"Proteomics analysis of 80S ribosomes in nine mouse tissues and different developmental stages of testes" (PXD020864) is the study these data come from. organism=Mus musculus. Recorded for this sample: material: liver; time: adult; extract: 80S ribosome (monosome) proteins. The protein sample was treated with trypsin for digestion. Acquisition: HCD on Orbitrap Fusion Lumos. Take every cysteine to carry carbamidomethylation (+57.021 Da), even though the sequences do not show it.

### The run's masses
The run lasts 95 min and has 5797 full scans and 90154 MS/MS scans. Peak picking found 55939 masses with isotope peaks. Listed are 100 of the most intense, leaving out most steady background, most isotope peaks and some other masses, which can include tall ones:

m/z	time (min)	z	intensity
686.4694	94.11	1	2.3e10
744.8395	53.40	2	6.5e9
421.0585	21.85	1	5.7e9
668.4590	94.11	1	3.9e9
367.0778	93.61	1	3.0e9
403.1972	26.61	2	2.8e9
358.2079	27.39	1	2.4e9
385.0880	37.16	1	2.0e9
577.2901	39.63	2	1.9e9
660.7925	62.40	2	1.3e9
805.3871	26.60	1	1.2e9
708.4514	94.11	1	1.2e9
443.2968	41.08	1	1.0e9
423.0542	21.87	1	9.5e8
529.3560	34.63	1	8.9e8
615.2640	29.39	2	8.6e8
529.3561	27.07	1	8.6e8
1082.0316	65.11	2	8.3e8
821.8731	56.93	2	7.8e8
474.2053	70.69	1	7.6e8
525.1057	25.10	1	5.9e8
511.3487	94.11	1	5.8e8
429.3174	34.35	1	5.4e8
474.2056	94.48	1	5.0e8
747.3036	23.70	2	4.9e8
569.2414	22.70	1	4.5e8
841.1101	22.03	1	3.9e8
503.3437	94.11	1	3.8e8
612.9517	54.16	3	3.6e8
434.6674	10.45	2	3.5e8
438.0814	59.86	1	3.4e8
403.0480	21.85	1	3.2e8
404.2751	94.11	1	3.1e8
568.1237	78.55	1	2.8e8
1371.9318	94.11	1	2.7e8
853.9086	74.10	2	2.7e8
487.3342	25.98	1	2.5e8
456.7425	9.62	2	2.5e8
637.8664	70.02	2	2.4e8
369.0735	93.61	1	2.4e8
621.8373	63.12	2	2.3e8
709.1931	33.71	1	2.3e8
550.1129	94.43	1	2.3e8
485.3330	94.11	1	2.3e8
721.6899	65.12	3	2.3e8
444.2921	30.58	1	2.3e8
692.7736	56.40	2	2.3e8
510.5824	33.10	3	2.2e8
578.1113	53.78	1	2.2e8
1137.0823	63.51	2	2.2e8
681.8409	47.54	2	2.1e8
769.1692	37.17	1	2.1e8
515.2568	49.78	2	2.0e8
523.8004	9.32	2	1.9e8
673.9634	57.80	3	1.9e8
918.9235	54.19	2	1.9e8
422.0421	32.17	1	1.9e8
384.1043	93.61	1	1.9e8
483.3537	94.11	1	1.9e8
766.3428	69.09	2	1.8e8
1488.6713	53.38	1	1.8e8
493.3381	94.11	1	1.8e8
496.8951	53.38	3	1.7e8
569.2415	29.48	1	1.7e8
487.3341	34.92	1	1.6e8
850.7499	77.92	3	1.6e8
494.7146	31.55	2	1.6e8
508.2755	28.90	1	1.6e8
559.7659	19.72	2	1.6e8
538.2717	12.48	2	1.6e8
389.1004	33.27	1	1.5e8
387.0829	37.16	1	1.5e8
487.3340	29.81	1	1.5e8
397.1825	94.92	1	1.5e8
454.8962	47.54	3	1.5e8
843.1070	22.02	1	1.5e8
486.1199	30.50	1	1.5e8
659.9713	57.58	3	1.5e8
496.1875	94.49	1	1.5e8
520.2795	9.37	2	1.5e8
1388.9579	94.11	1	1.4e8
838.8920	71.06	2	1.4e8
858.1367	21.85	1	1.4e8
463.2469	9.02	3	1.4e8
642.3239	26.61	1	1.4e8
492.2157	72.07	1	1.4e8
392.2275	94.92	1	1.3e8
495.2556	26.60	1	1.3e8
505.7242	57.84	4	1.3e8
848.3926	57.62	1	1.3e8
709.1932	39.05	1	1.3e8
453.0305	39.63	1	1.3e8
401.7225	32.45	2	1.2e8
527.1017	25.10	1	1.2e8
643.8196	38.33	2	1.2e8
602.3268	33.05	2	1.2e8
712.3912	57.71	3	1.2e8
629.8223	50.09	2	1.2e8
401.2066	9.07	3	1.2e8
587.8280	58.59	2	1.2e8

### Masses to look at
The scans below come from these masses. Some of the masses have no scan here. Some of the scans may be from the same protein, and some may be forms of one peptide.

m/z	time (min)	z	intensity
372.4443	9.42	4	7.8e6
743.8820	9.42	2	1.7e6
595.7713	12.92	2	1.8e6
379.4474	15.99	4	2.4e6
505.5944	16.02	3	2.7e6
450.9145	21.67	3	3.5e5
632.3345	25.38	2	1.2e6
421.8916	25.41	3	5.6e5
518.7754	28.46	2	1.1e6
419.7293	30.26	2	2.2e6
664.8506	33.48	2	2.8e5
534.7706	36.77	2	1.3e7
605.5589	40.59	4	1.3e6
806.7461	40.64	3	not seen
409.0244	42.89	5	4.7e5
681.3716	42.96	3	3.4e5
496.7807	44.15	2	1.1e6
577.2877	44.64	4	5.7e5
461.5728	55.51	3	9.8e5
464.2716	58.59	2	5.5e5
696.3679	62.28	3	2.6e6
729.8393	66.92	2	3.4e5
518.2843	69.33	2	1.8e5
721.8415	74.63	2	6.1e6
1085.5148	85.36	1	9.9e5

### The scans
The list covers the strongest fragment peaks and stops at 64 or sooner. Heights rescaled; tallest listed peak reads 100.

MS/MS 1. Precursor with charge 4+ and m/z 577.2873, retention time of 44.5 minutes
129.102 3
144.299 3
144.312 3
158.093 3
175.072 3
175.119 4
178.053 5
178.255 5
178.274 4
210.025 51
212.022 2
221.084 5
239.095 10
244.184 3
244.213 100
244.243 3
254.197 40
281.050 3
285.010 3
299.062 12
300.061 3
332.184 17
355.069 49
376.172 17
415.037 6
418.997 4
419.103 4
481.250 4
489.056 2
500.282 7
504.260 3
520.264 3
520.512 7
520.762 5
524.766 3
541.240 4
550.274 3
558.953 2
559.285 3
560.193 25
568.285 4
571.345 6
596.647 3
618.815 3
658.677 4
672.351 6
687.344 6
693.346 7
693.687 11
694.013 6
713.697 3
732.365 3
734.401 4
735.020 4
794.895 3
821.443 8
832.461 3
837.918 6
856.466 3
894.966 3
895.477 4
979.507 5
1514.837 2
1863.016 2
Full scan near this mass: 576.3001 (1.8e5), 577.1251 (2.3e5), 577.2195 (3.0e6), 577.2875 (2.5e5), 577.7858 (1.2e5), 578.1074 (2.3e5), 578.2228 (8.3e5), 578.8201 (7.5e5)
Call: NAM[+15.9949]WLSTIHHDQPMKPLDR [strong]
Protein: a variant or close relative of UDP-glucuronosyltransferase 2B17 (Ugt2b17, P17717)
Explained peaks: a2 at 158.093, y1 at 175.119, y4 at 500.282, y9^2 at 550.274, y14^3 at 558.953, y14^3 iso1 at 559.285, b5-CH4SO at 568.285, y15^3 at 596.647, y10^2 at 618.815, y16^3 at 658.677, y11^2 at 687.344, y14^2 at 837.918, y7 at 856.466

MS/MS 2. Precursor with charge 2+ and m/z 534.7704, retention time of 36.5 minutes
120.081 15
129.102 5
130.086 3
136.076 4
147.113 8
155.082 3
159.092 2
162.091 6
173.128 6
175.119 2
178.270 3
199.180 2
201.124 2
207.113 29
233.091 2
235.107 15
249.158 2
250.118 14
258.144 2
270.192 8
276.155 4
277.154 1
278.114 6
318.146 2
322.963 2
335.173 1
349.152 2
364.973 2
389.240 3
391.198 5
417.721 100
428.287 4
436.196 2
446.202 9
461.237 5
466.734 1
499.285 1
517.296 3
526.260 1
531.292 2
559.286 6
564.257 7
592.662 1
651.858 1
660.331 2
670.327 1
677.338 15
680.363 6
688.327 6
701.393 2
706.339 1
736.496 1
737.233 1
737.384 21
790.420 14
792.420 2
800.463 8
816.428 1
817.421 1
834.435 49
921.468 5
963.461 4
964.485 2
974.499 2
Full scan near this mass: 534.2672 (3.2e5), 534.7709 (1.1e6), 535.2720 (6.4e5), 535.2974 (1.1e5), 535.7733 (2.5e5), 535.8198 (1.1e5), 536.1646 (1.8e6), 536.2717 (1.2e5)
Call: FSPGYQIEK [very strong]
Protein: UDP-glucuronosyltransferase 2B17 (Ugt2b17, P17717)
Explained peaks: imm F at 120.081, y1-H2O at 129.102, y1-NH3 at 130.086, imm Y at 136.076, y1 at 147.113, internal PG at 155.082, a2 at 207.113, b2 at 235.107, y2-H2O at 258.144, y2 at 276.155, internal PGY at 318.146, internal GYQ at 349.152, y3 at 389.240, y7^2 at 417.721, internal PGYQ at 446.202, y8^2 at 461.237, y4-H2O at 499.285, y4 at 517.296, precursor-NH3^2 at 526.260, internal PGYQI at 559.286, y5 at 680.363, internal PGYQIE at 688.327, y6 at 737.384, y7-H2O at 816.428, y7 at 834.435, y8 at 921.468

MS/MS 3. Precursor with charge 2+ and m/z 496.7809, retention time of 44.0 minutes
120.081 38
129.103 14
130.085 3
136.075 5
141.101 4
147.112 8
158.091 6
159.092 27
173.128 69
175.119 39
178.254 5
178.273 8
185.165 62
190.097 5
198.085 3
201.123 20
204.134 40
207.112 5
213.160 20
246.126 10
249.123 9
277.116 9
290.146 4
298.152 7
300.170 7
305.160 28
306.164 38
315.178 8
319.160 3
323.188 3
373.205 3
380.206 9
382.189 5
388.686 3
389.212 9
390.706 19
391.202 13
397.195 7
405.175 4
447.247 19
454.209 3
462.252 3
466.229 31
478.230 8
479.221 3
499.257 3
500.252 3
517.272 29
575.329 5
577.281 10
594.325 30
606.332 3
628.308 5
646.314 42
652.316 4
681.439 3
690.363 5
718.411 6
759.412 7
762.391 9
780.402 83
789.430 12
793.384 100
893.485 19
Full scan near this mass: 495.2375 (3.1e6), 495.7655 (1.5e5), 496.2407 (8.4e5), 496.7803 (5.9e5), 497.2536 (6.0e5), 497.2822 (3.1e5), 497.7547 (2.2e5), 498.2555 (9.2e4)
Call: VLWKFDGK [very strong]
Protein: UDP-glucuronosyltransferase 2B17 (Ugt2b17, P17717)
Explained peaks: imm F at 120.081, y1-H2O at 129.103, y1-NH3 at 130.085, y1 at 147.112, imm W at 159.092, a2 at 185.165, y2 at 204.134, b2 at 213.160, internal LW at 300.170, internal WK at 315.178, y3 at 319.160, y6-NH3^2 at 382.189, y6^2 at 390.706, y7^2 at 447.247, internal WKF at 462.252, y4 at 466.229, internal LWKF at 575.329, y5 at 594.325, y6-H2O at 762.391, y6 at 780.402, b6 at 789.430, y7 at 893.485

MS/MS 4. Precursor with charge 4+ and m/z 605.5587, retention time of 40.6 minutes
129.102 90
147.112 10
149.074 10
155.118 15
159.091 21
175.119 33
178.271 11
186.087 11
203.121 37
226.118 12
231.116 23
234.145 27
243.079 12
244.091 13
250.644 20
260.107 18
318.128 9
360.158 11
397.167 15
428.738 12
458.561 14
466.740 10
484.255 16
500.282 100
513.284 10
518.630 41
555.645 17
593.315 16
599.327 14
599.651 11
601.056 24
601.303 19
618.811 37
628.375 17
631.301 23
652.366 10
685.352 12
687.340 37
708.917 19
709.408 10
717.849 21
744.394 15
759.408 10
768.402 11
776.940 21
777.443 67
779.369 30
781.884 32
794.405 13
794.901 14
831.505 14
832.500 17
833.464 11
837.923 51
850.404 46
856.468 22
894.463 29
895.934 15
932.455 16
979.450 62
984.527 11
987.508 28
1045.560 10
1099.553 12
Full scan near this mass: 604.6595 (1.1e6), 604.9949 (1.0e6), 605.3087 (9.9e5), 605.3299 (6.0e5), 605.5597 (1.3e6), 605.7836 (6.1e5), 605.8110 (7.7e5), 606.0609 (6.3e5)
Call: KNAMWLSTIHHDQPMKPLDR isolated at M+1 [very strong]
Protein: a variant or close relative of UDP-glucuronosyltransferase 2B17 (Ugt2b17, P17717)
Explained peaks: imm W at 159.091, y1 at 175.119, internal NA at 186.087, b2-NH3 at 226.118, internal DQ at 244.091, y4^2 at 250.644, internal MW at 318.128, y7^2 at 428.738, y11^3 at 458.561, b8^2 at 466.740, y8-NH3^2 at 484.255, y4 at 500.282, precursor-NH3^4 at 601.056, precursor-NH3^4 iso1 at 601.303, y10^2 at 618.811, y5 at 628.375, b5 at 631.301, y11^2 at 687.340, b12^2 at 717.849, b6 at 744.394, y6 at 759.408, b13^2 at 781.884, y13^2 at 794.405, y13^2 iso1 at 794.901, y14^2 at 837.923, y7 at 856.468, y15^2 at 894.463, b15^2 at 895.934, b8 at 932.455, y8 at 984.527, y16^2 at 987.508, b9 at 1045.560, y9 at 1099.553

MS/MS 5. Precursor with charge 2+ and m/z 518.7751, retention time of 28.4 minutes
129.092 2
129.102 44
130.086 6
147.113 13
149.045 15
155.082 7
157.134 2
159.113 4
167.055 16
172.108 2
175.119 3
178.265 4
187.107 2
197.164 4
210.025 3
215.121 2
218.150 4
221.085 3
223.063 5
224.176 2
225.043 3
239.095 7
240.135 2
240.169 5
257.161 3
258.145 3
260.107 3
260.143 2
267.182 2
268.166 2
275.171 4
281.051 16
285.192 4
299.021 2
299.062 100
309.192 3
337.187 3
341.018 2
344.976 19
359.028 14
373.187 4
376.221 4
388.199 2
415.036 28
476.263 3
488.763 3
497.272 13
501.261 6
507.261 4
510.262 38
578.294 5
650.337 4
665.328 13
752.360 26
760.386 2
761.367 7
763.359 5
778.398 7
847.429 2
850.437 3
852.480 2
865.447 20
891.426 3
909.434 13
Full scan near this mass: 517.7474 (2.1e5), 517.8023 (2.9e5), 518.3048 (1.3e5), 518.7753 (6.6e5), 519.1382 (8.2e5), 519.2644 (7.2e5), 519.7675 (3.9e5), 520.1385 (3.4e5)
Call: [+43.0058]-KLSSAMSAAK [moderate]; or K[+43.0058]LSSAMSAAK [very weak]
Positional isomers that this scan does not fully resolve.
Protein: Malate dehydrogenase, cytoplasmic (Mdh1, P14152)
Explained peaks (best match): y1-H2O at 129.102, y1-NH3 at 130.086, y1 at 147.113, b1 at 172.108, y2 at 218.150, b2-H2O at 267.182, b2-NH3 at 268.166, b2 at 285.192, y4 at 376.221, y5 at 507.261, precursor-NH3^2 at 510.262, y6 at 578.294, y7 at 665.328, y8 at 752.360, y9-H2O at 847.429, y9 at 865.447

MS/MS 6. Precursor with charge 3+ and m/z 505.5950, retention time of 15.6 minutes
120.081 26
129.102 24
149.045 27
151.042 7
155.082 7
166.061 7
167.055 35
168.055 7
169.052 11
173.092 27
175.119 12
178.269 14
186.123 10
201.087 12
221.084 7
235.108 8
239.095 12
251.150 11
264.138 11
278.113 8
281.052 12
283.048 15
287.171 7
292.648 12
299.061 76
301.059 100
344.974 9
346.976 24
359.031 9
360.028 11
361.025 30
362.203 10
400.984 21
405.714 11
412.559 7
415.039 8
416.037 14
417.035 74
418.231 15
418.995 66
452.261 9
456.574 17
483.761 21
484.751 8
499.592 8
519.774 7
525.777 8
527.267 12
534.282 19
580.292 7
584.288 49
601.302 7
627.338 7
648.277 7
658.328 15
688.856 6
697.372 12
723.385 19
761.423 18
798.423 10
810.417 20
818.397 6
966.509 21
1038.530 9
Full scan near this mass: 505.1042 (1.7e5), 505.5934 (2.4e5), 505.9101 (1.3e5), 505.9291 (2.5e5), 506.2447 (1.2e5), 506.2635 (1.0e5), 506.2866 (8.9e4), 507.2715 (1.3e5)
Call: FDGKTPATLGHNTR [very strong]
Protein: UDP-glucuronosyltransferase 2B17 (Ugt2b17, P17717)
Explained peaks: imm F at 120.081, y1 at 175.119, a2 at 235.108, y4^2 at 264.138, internal GKT at 287.171, y5^2 at 292.648, y12^3 at 418.231, y13^3 at 456.574, y9^2 at 483.761, precursor-H2O^3 at 499.592, y4 at 527.267, y10^2 at 534.282, y5 at 584.288, y6 at 697.372, y7 at 798.423, b8 at 818.397, y9 at 966.509

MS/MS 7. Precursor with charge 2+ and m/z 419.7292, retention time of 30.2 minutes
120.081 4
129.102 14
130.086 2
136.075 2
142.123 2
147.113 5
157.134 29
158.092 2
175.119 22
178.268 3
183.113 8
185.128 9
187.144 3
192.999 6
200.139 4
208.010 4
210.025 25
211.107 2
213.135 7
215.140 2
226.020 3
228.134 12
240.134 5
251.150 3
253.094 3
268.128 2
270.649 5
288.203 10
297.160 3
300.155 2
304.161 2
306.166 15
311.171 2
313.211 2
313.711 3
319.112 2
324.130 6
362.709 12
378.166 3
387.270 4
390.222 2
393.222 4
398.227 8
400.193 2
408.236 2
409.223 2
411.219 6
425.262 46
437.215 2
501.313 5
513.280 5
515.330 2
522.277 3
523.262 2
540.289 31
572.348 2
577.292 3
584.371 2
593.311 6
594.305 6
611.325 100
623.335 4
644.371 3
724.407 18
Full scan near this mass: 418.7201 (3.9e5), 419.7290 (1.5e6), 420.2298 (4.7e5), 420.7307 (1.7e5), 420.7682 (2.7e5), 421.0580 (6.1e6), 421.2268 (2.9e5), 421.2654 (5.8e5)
Call: [+43.0058]-AIADHIR [strong]
Protein: Malate dehydrogenase, cytoplasmic (Mdh1, P14152)
Explained peaks: internal IA-CO at 157.134, y1-NH3 at 158.092, y1 at 175.119, internal IA at 185.128, a2 at 200.139, b2 at 228.134, internal HI at 251.150, internal DH at 253.094, y4^2 at 270.649, y2 at 288.203, y5-H2O^2 at 297.160, internal IAD at 300.155, y5^2 at 306.166, internal ADH at 324.130, y6^2 at 362.709, y3-NH3 at 408.236, precursor-NH3^2 at 411.219, y3 at 425.262, internal IADH at 437.215, y4-H2O at 522.277, y4-NH3 at 523.262, y4 at 540.289, y5-H2O at 593.311, y5-NH3 at 594.305, y5 at 611.325, y6 at 724.407

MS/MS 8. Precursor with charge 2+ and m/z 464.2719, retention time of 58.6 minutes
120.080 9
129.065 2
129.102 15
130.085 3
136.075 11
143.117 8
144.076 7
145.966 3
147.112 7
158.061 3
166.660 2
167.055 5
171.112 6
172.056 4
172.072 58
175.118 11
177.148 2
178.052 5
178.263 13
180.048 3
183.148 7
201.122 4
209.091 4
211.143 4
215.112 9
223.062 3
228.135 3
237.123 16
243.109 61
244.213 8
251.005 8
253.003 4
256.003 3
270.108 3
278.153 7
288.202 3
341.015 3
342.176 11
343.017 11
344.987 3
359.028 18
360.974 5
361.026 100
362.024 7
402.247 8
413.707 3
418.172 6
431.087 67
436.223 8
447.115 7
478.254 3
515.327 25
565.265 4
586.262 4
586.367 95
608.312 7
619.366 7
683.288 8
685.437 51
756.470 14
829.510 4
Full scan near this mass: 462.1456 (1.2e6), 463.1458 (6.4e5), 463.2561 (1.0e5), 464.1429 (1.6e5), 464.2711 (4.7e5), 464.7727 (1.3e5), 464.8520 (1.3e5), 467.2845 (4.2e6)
Call: [+43.0058]-GAAVALNIR [strong]
Protein: UDP-glucuronosyltransferase 2B17 (Ugt2b17, P17717)
Explained peaks: internal AV-CO at 143.117, a2 at 144.076, internal AV at 171.112, b2 at 172.072, y1 at 175.118, a3 at 215.112, internal LN at 228.135, b3 at 243.109, y2 at 288.202, b4 at 342.176, y3 at 402.247, y4 at 515.327, y5 at 586.367, y6 at 685.437, y7 at 756.470

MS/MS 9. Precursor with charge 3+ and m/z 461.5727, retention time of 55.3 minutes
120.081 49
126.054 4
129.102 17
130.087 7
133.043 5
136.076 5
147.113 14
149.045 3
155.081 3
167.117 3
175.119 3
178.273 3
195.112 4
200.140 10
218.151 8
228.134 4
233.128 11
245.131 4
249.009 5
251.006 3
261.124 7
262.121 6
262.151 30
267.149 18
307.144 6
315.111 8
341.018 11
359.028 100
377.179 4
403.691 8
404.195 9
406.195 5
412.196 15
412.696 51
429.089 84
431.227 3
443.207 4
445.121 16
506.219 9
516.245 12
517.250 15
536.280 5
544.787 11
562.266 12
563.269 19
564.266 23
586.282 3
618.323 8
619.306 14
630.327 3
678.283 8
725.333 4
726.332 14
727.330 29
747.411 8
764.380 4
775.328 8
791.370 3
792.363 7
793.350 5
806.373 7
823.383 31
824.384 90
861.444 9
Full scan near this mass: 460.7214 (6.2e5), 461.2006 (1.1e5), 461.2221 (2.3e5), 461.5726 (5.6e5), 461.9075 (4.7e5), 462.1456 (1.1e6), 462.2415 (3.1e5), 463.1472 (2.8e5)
Call: FFNLNKLEDSR [very strong]
Protein: Cytoplasmic aconitate hydratase (Aco1, P28271)
Explained peaks: imm F at 120.081, y1 at 175.119, y2 at 262.151, a2 at 267.149, y3 at 377.179, y7^2 at 431.227, y4 at 506.219, y9-NH3^2 at 536.280, y9^2 at 544.787, y10^2 at 618.323, y5 at 619.306, y6 at 747.411, y7 at 861.444

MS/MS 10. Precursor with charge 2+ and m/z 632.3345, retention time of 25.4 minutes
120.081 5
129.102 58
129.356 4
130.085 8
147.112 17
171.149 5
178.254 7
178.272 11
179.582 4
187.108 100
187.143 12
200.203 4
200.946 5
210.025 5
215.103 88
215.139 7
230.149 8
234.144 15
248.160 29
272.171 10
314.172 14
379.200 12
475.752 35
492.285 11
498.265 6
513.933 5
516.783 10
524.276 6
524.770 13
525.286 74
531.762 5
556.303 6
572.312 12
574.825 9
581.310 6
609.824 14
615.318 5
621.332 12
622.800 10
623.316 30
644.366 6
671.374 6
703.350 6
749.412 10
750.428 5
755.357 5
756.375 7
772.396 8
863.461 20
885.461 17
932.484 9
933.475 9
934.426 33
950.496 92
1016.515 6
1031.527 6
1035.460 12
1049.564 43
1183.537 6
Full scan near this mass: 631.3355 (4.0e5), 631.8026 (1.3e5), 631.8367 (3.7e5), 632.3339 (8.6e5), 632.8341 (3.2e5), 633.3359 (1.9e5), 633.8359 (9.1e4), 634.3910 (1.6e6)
Call: DVVSNKELMTK [very strong]
Protein: UDP-glucuronosyltransferase 2B17 (Ugt2b17, P17717)
Explained peaks: y1-H2O at 129.102, y1-NH3 at 130.085, y1 at 147.112, a2 at 187.108, b2 at 215.103, y2-H2O at 230.149, y2 at 248.160, b3 at 314.172, y3 at 379.200, y8^2 at 475.752, y4 at 492.285, y9^2 at 525.286, y10^2 at 574.825, y5 at 621.332, b7-NH3 at 755.357, y7 at 863.461, b8 at 885.461, y8-H2O at 932.484, y8-NH3 at 933.475, y8 at 950.496, b9 at 1016.515, y9 at 1049.564

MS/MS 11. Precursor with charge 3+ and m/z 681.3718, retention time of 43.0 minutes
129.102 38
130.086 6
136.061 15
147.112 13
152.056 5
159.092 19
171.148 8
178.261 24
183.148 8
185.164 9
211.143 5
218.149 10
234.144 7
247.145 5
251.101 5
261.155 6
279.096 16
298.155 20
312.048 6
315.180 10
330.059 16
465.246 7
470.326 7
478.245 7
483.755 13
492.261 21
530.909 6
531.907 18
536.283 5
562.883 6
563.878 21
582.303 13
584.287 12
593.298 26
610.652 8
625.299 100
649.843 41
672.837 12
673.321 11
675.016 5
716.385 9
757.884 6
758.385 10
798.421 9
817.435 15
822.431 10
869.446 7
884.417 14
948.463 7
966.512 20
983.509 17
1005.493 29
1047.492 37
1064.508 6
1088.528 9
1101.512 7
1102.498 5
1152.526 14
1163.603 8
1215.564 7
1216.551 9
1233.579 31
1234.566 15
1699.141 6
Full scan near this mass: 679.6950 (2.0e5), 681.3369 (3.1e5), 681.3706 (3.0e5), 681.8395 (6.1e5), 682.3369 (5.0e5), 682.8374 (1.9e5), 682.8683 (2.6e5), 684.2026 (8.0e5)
Call: VLWKFDGKTPATLGHNTR isolated at M+1 [strong]
Protein: UDP-glucuronosyltransferase 2B17 (Ugt2b17, P17717)
Explained peaks: imm W at 159.092, a2 at 185.164, y9^2 at 483.755, y5 at 584.287, precursor-H2O^3 at 675.016, y14^2 at 757.884, y14^2 iso1 at 758.385, y7 at 798.421, b15-H2O^2 at 817.435, y8 at 869.446, y9 at 966.512

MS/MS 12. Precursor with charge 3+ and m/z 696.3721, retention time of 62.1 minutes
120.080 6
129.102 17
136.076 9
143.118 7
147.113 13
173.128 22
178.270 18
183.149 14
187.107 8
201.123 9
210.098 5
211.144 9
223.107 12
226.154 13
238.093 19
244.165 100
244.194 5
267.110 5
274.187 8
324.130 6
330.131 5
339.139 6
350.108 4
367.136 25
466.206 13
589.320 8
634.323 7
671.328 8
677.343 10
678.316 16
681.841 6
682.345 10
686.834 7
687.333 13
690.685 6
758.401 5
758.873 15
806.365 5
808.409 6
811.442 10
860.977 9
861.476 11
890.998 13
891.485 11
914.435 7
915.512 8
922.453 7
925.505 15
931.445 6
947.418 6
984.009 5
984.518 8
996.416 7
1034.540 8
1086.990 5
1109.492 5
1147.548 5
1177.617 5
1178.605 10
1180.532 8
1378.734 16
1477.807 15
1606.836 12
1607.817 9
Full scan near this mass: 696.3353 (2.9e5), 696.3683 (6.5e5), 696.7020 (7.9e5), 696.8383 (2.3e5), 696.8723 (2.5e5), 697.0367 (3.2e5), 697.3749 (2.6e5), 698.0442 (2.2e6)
Call: [+43.0058]-GHEVTVLRPSAYYVLDPK [very weak]
Protein: UDP-glucuronosyltransferase 2B17 (Ugt2b17, P17717), if the peptide is right
Explained peaks: y1-H2O at 129.102, imm Y at 136.076, y1 at 147.113, a2 at 210.098, y2-H2O at 226.154, b2 at 238.093, y2 at 244.165, a3 at 339.139, b3 at 367.136, b4 at 466.206, b12^2 at 677.343, precursor-NH3^3 at 690.685, b13^2 at 758.873, b14^2 at 808.409, y14^2 at 811.442, y15^2 at 860.977, y15^2 iso1 at 861.476, b16^2 at 922.453, y16^2 at 925.505

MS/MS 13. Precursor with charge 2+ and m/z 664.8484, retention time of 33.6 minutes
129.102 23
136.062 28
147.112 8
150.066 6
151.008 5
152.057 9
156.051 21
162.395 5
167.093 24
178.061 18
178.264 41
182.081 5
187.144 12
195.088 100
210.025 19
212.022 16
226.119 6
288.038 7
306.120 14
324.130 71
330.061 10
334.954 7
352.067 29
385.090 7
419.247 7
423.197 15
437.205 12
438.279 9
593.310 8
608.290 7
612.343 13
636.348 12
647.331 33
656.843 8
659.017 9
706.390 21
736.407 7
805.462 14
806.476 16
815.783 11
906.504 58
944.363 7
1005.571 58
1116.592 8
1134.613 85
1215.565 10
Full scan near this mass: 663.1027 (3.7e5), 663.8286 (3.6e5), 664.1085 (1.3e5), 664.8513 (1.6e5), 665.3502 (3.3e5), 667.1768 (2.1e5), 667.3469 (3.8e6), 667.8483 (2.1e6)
Call: GHEVTVLRPSAY [very strong]
Protein: UDP-glucuronosyltransferase 2B17 (Ugt2b17, P17717)
Explained peaks: a2 at 167.093, y1 at 182.081, b2 at 195.088, b3-H2O at 306.120, b3 at 324.130, b4 at 423.197, y4 at 437.205, y5 at 593.310, y11^2 at 636.348, y6 at 706.390, b7 at 736.407, y7 at 805.462, y8 at 906.504, y9 at 1005.571, y10-H2O at 1116.592, y10 at 1134.613

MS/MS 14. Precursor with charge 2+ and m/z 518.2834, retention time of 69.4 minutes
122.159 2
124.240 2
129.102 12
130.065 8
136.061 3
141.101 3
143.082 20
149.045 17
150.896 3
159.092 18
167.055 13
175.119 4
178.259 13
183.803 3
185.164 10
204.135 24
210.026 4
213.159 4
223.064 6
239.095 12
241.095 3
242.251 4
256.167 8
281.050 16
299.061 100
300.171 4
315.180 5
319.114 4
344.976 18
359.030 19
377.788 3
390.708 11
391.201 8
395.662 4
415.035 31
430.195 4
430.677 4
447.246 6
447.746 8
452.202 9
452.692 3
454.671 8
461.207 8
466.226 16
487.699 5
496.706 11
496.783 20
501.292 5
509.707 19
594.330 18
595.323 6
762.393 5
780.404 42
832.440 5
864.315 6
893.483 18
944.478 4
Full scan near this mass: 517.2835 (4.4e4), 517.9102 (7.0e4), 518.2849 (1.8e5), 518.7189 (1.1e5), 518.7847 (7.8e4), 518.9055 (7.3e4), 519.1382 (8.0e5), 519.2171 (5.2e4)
Compared with scan 3, the neutral mass is about 43.01 Da heavier. Recurring here: that scan's y2, y4, y5, y6, y6^2, y7 and y7^2. Shifted by that mass: that scan's b2 to 256.167, b6 to 832.440.
Call: [+43.0058]-VLWKFDGK [moderate]
Protein: UDP-glucuronosyltransferase 2B17 (Ugt2b17, P17717), if the peptide is right
Explained peaks: y1-H2O at 129.102, b1 at 143.082, imm W at 159.092, y2 at 204.135, b2 at 256.167, y6^2 at 390.708, internal KFD at 391.201, y7^2 at 447.246, y4 at 466.226, y5 at 594.330, y6-H2O at 762.393, y6 at 780.404, b6 at 832.440, y7 at 893.483

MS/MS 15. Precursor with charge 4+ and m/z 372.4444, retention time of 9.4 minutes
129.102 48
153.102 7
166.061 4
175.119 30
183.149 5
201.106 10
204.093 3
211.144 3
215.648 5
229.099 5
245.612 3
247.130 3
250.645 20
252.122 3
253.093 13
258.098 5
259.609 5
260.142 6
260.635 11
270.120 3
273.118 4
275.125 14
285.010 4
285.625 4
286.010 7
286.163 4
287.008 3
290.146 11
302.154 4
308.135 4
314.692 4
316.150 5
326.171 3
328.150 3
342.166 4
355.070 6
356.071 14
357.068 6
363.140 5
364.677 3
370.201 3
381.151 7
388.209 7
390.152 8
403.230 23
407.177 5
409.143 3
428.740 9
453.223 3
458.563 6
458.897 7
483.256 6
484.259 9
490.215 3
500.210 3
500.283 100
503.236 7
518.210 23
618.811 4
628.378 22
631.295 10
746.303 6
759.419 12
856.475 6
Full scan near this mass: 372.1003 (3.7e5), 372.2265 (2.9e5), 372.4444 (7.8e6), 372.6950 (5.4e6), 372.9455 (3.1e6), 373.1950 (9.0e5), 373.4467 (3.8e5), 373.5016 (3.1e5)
Relative to scan 1, this peptide measures about 819.37 Da lighter. Recurring here: that scan's y1, y4, y7 and y10^2.
Call: IHHDQPMKPLDR [very strong]
Protein: UDP-glucuronosyltransferase 2B17 (Ugt2b17, P17717)
Explained peaks: y1 at 175.119, internal PL-CO at 183.149, internal PM-CO at 201.106, internal PL at 211.144, internal PM at 229.099, internal HH-CO at 247.130, y4^2 at 250.645, b4^2 at 252.122, internal HD at 253.093, internal MK at 260.142, y2-NH3 at 273.118, internal HH at 275.125, y7^3 at 286.163, y2 at 290.146, y5^2 at 314.692, b5^2 at 316.150, internal PLD at 326.171, b6^2 at 364.677, b3-H2O at 370.201, internal HDQ at 381.151, b3 at 388.209, internal HHD at 390.152, y3 at 403.230, y7^2 at 428.740, y11^3 at 458.563, y11^3 iso1 at 458.897, y4-NH3 at 483.256, y8-NH3^2 at 484.259, y4 at 500.283, b4 at 503.236, internal HHDQ at 518.210, y10^2 at 618.811, y5 at 628.378, b5 at 631.295, y6 at 759.419, y7 at 856.475

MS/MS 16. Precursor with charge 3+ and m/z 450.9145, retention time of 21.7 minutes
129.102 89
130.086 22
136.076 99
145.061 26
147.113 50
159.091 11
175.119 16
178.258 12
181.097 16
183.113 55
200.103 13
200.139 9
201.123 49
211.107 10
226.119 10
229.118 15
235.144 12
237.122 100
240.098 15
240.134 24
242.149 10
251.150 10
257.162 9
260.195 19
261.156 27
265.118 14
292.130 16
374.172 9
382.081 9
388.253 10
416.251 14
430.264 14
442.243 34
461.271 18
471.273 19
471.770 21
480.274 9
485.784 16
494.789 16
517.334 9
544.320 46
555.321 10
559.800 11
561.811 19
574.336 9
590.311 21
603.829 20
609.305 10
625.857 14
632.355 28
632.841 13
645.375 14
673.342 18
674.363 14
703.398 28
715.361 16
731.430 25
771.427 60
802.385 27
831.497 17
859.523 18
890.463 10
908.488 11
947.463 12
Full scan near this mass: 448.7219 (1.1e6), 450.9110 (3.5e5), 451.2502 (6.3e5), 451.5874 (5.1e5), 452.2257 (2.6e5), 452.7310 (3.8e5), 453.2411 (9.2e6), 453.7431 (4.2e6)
Call: EVYQKIETVNK [very strong]
Protein: Cytoplasmic aconitate hydratase (Aco1, P28271)
Explained peaks: y1-H2O at 129.102, y1-NH3 at 130.086, imm Y at 136.076, y1 at 147.113, a2 at 201.123, b2-H2O at 211.107, b2 at 229.118, y2 at 261.156, b3-H2O at 374.172, y7^2 at 416.251, y4 at 461.271, y8-H2O^2 at 471.273, y8-NH3^2 at 471.770, y8^2 at 480.274, y9^2 at 561.811, y5 at 590.311, y6 at 703.398, y7 at 831.497, b7 at 890.463

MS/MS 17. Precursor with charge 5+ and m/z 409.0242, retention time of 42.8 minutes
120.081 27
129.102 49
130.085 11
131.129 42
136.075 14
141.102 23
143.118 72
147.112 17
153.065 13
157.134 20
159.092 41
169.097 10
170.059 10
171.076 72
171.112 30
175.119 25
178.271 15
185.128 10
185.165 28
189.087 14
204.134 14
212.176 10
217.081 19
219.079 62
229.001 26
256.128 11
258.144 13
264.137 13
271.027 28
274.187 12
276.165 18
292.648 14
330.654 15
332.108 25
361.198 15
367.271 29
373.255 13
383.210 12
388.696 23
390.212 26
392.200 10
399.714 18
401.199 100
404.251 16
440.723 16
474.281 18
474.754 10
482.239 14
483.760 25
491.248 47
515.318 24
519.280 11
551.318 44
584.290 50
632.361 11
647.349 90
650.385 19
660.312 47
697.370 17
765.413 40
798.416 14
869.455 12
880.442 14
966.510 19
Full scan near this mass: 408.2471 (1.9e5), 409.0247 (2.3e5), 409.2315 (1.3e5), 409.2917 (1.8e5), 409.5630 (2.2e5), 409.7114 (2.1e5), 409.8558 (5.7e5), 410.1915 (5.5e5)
Against scan 6, this peptide measures about 526.32 Da heavier. The peaks in common include that scan's y1, y4^2, y5, y5^2, y6, y7, y9 and y9^2.
Call: VLWKFDGKTPATLGHNTR [very strong]
Protein: UDP-glucuronosyltransferase 2B17 (Ugt2b17, P17717)
Explained peaks: imm F at 120.081, imm W at 159.092, y1 at 175.119, a2 at 185.165, y4^2 at 264.137, y2 at 276.165, y5^2 at 292.648, y3 at 390.212, y7^2 at 399.714, y9-H2O^2 at 474.754, y9^2 at 483.760, y5 at 584.290, y6 at 697.370, y7 at 798.416, y8 at 869.455, y9 at 966.510

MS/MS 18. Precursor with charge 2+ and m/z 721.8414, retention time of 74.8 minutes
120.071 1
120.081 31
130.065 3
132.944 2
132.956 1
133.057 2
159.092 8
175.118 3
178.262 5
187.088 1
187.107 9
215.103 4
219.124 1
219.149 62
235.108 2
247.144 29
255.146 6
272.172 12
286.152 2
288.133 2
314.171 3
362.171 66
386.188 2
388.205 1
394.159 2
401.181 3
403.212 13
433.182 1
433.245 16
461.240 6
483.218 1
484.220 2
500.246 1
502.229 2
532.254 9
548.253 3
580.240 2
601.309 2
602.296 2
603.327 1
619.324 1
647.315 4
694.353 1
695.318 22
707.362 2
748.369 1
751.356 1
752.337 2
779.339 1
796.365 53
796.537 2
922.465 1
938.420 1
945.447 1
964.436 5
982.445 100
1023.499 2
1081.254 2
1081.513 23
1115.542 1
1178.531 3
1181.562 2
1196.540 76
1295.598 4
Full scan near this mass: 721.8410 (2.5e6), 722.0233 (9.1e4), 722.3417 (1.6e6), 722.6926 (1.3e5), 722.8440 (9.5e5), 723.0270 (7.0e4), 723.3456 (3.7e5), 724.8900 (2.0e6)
Call: FVDVWTYEMPR [very strong]
Protein: UDP-glucuronosyltransferase 2B17 (Ugt2b17, P17717)
Explained peaks: imm F at 120.081, imm W at 159.092, y1 at 175.118, internal VD-CO at 187.107, internal VD at 215.103, a2 at 219.149, b2 at 247.144, y2-NH3 at 255.146, y2 at 272.172, internal VW at 286.152, internal WT at 288.133, internal VDV at 314.171, b3 at 362.171, y3-NH3 at 386.188, internal TYE at 394.159, internal DVW at 401.181, y3 at 403.212, a4 at 433.245, b4 at 461.240, internal DVWT at 502.229, y4 at 532.254, internal WTYE at 580.240, a5 at 619.324, b5 at 647.315, y5 at 695.318, b6 at 748.369, y6-NH3 at 779.339, y6 at 796.365, y7-H2O at 964.436, y7 at 982.445, y8 at 1081.513, y9-H2O at 1178.531, y9 at 1196.540, y10 at 1295.598

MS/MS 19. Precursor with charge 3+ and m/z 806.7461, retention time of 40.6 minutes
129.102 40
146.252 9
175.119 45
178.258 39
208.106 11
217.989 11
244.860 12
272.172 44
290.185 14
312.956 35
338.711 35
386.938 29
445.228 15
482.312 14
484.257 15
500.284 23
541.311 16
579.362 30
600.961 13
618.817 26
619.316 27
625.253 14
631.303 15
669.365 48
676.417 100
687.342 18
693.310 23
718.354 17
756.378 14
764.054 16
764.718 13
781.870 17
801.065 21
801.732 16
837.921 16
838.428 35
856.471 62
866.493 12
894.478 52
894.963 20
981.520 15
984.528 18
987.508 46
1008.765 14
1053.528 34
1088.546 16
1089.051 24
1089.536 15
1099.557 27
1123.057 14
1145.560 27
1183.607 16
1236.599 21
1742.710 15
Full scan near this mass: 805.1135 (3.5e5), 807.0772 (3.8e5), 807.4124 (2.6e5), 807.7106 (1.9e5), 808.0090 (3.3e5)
Relative to scan 15, this peptide measures about 931.47 Da heavier. Shared peaks include that scan's y1, y4, y7 and y10^2. Moved by the same mass, divided by the ion's charge: that scan's b5^2 to 781.870 (b13^2 here), y7^2 to 894.478 (y15^2 here).
Call: KNAMWLSTIHHDQPMKPLDR [very strong]
Protein: a variant or close relative of UDP-glucuronosyltransferase 2B17 (Ugt2b17, P17717)
Explained peaks: y1 at 175.119, b4 at 445.228, y8-NH3^2 at 484.257, y4 at 500.284, y10^2 at 618.817, y10^2 iso1 at 619.316, b5 at 631.303, y11^2 at 687.342, b13^2 at 781.870, precursor-NH3^3 at 801.065, y14^2 at 837.921, y7 at 856.471, y15^2 at 894.478, y8 at 984.528, y16^2 at 987.508, y18^2 at 1088.546, y18^2 iso1 at 1089.051, y9 at 1099.557, y19^2 at 1145.560, y10 at 1236.599

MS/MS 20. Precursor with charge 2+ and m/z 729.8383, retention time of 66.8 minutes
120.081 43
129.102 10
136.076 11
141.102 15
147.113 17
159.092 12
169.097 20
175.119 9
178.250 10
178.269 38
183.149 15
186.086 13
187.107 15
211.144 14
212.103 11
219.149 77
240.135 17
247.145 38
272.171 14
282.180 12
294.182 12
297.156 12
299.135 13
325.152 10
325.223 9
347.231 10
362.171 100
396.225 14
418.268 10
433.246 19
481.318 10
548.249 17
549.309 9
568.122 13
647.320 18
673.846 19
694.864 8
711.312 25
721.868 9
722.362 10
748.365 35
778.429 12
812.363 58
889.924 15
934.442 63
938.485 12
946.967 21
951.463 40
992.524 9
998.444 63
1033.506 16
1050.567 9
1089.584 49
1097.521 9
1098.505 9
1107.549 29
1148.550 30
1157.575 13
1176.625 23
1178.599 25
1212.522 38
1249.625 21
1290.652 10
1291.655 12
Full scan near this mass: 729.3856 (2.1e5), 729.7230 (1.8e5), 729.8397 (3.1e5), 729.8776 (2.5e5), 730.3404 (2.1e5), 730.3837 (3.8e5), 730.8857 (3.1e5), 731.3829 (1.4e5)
Against scan 18, this peptide measures about 15.99 Da heavier. Recurring here: that scan's b2, b3, b5, b6, y1 and y2. Shifted by that mass: scan 18's y4 to 548.249, y5 to 711.312, y6 to 812.363, y7 to 998.444, y8 to 1097.521.
Call: FVDVWTYEM[+15.9949]PR [very strong]
Protein: UDP-glucuronosyltransferase 2B17 (Ugt2b17, P17717)
Explained peaks: imm F at 120.081, imm Y at 136.076, imm W at 159.092, y1 at 175.119, a2 at 219.149, b2 at 247.145, y2 at 272.171, b3 at 362.171, y4 at 548.249, b5 at 647.320, y5 at 711.312, b6 at 748.365, y6 at 812.363, y7-CH4SO at 934.442, y7 at 998.444, y8-CH4SO at 1033.506, y8 at 1097.521, y9 at 1212.522

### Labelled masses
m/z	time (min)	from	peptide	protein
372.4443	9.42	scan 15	IHHDQPMKPLDR	Ugt2b17
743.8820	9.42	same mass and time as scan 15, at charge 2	IHHDQPMKPLDR	Ugt2b17
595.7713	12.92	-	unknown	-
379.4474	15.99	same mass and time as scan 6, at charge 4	FDGKTPATLGHNTR	Ugt2b17
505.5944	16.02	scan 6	FDGKTPATLGHNTR	Ugt2b17
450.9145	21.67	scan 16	EVYQKIETVNK	Aco1
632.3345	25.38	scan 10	DVVSNKELMTK	Ugt2b17
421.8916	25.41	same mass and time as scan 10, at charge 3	DVVSNKELMTK	Ugt2b17
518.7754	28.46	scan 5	[+43.0058]-KLSSAMSAAK (site uncertain)	Mdh1
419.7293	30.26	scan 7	[+43.0058]-AIADHIR	Mdh1
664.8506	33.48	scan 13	GHEVTVLRPSAY	Ugt2b17
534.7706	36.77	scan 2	FSPGYQIEK	Ugt2b17
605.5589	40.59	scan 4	KNAMWLSTIHHDQPMKPLDR isolated at M+1	a variant or close relative of Ugt2b17
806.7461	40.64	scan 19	KNAMWLSTIHHDQPMKPLDR	a variant or close relative of Ugt2b17
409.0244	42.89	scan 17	VLWKFDGKTPATLGHNTR	Ugt2b17
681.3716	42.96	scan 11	VLWKFDGKTPATLGHNTR isolated at M+1	Ugt2b17
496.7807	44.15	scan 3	VLWKFDGK	Ugt2b17
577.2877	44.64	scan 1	NAM[+15.9949]WLSTIHHDQPMKPLDR	a variant or close relative of Ugt2b17
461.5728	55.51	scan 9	FFNLNKLEDSR	Aco1
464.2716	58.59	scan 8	[+43.0058]-GAAVALNIR	Ugt2b17
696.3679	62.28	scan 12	[+43.0058]-GHEVTVLRPSAYYVLDPK (only a guess)	Ugt2b17, if the peptide is right
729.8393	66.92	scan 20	FVDVWTYEM[+15.9949]PR	Ugt2b17
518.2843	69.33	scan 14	[+43.0058]-VLWKFDGK (uncertain)	Ugt2b17, if the peptide is right
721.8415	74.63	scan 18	FVDVWTYEMPR	Ugt2b17
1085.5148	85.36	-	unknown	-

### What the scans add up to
- Scans 1, 2, 3, 4, 6, 8, 10, 11, 13, 15, 17, 18, 19 and 20: 11 peptides of UDP-glucuronosyltransferase 2B17 (Ugt2b17, P17717) or of its close relatives. Scans 12 and 14 may belong here too.
- Scans 5 and 7: 2 peptides of Malate dehydrogenase, cytoplasmic (Mdh1, P14152). These scans cover residues 239-255 of its 334 residues.
- Scans 9 and 16: 2 peptides of Cytoplasmic aconitate hydratase (Aco1, P28271). These scans cover residues 21-31 and 611-621 of its 889 residues.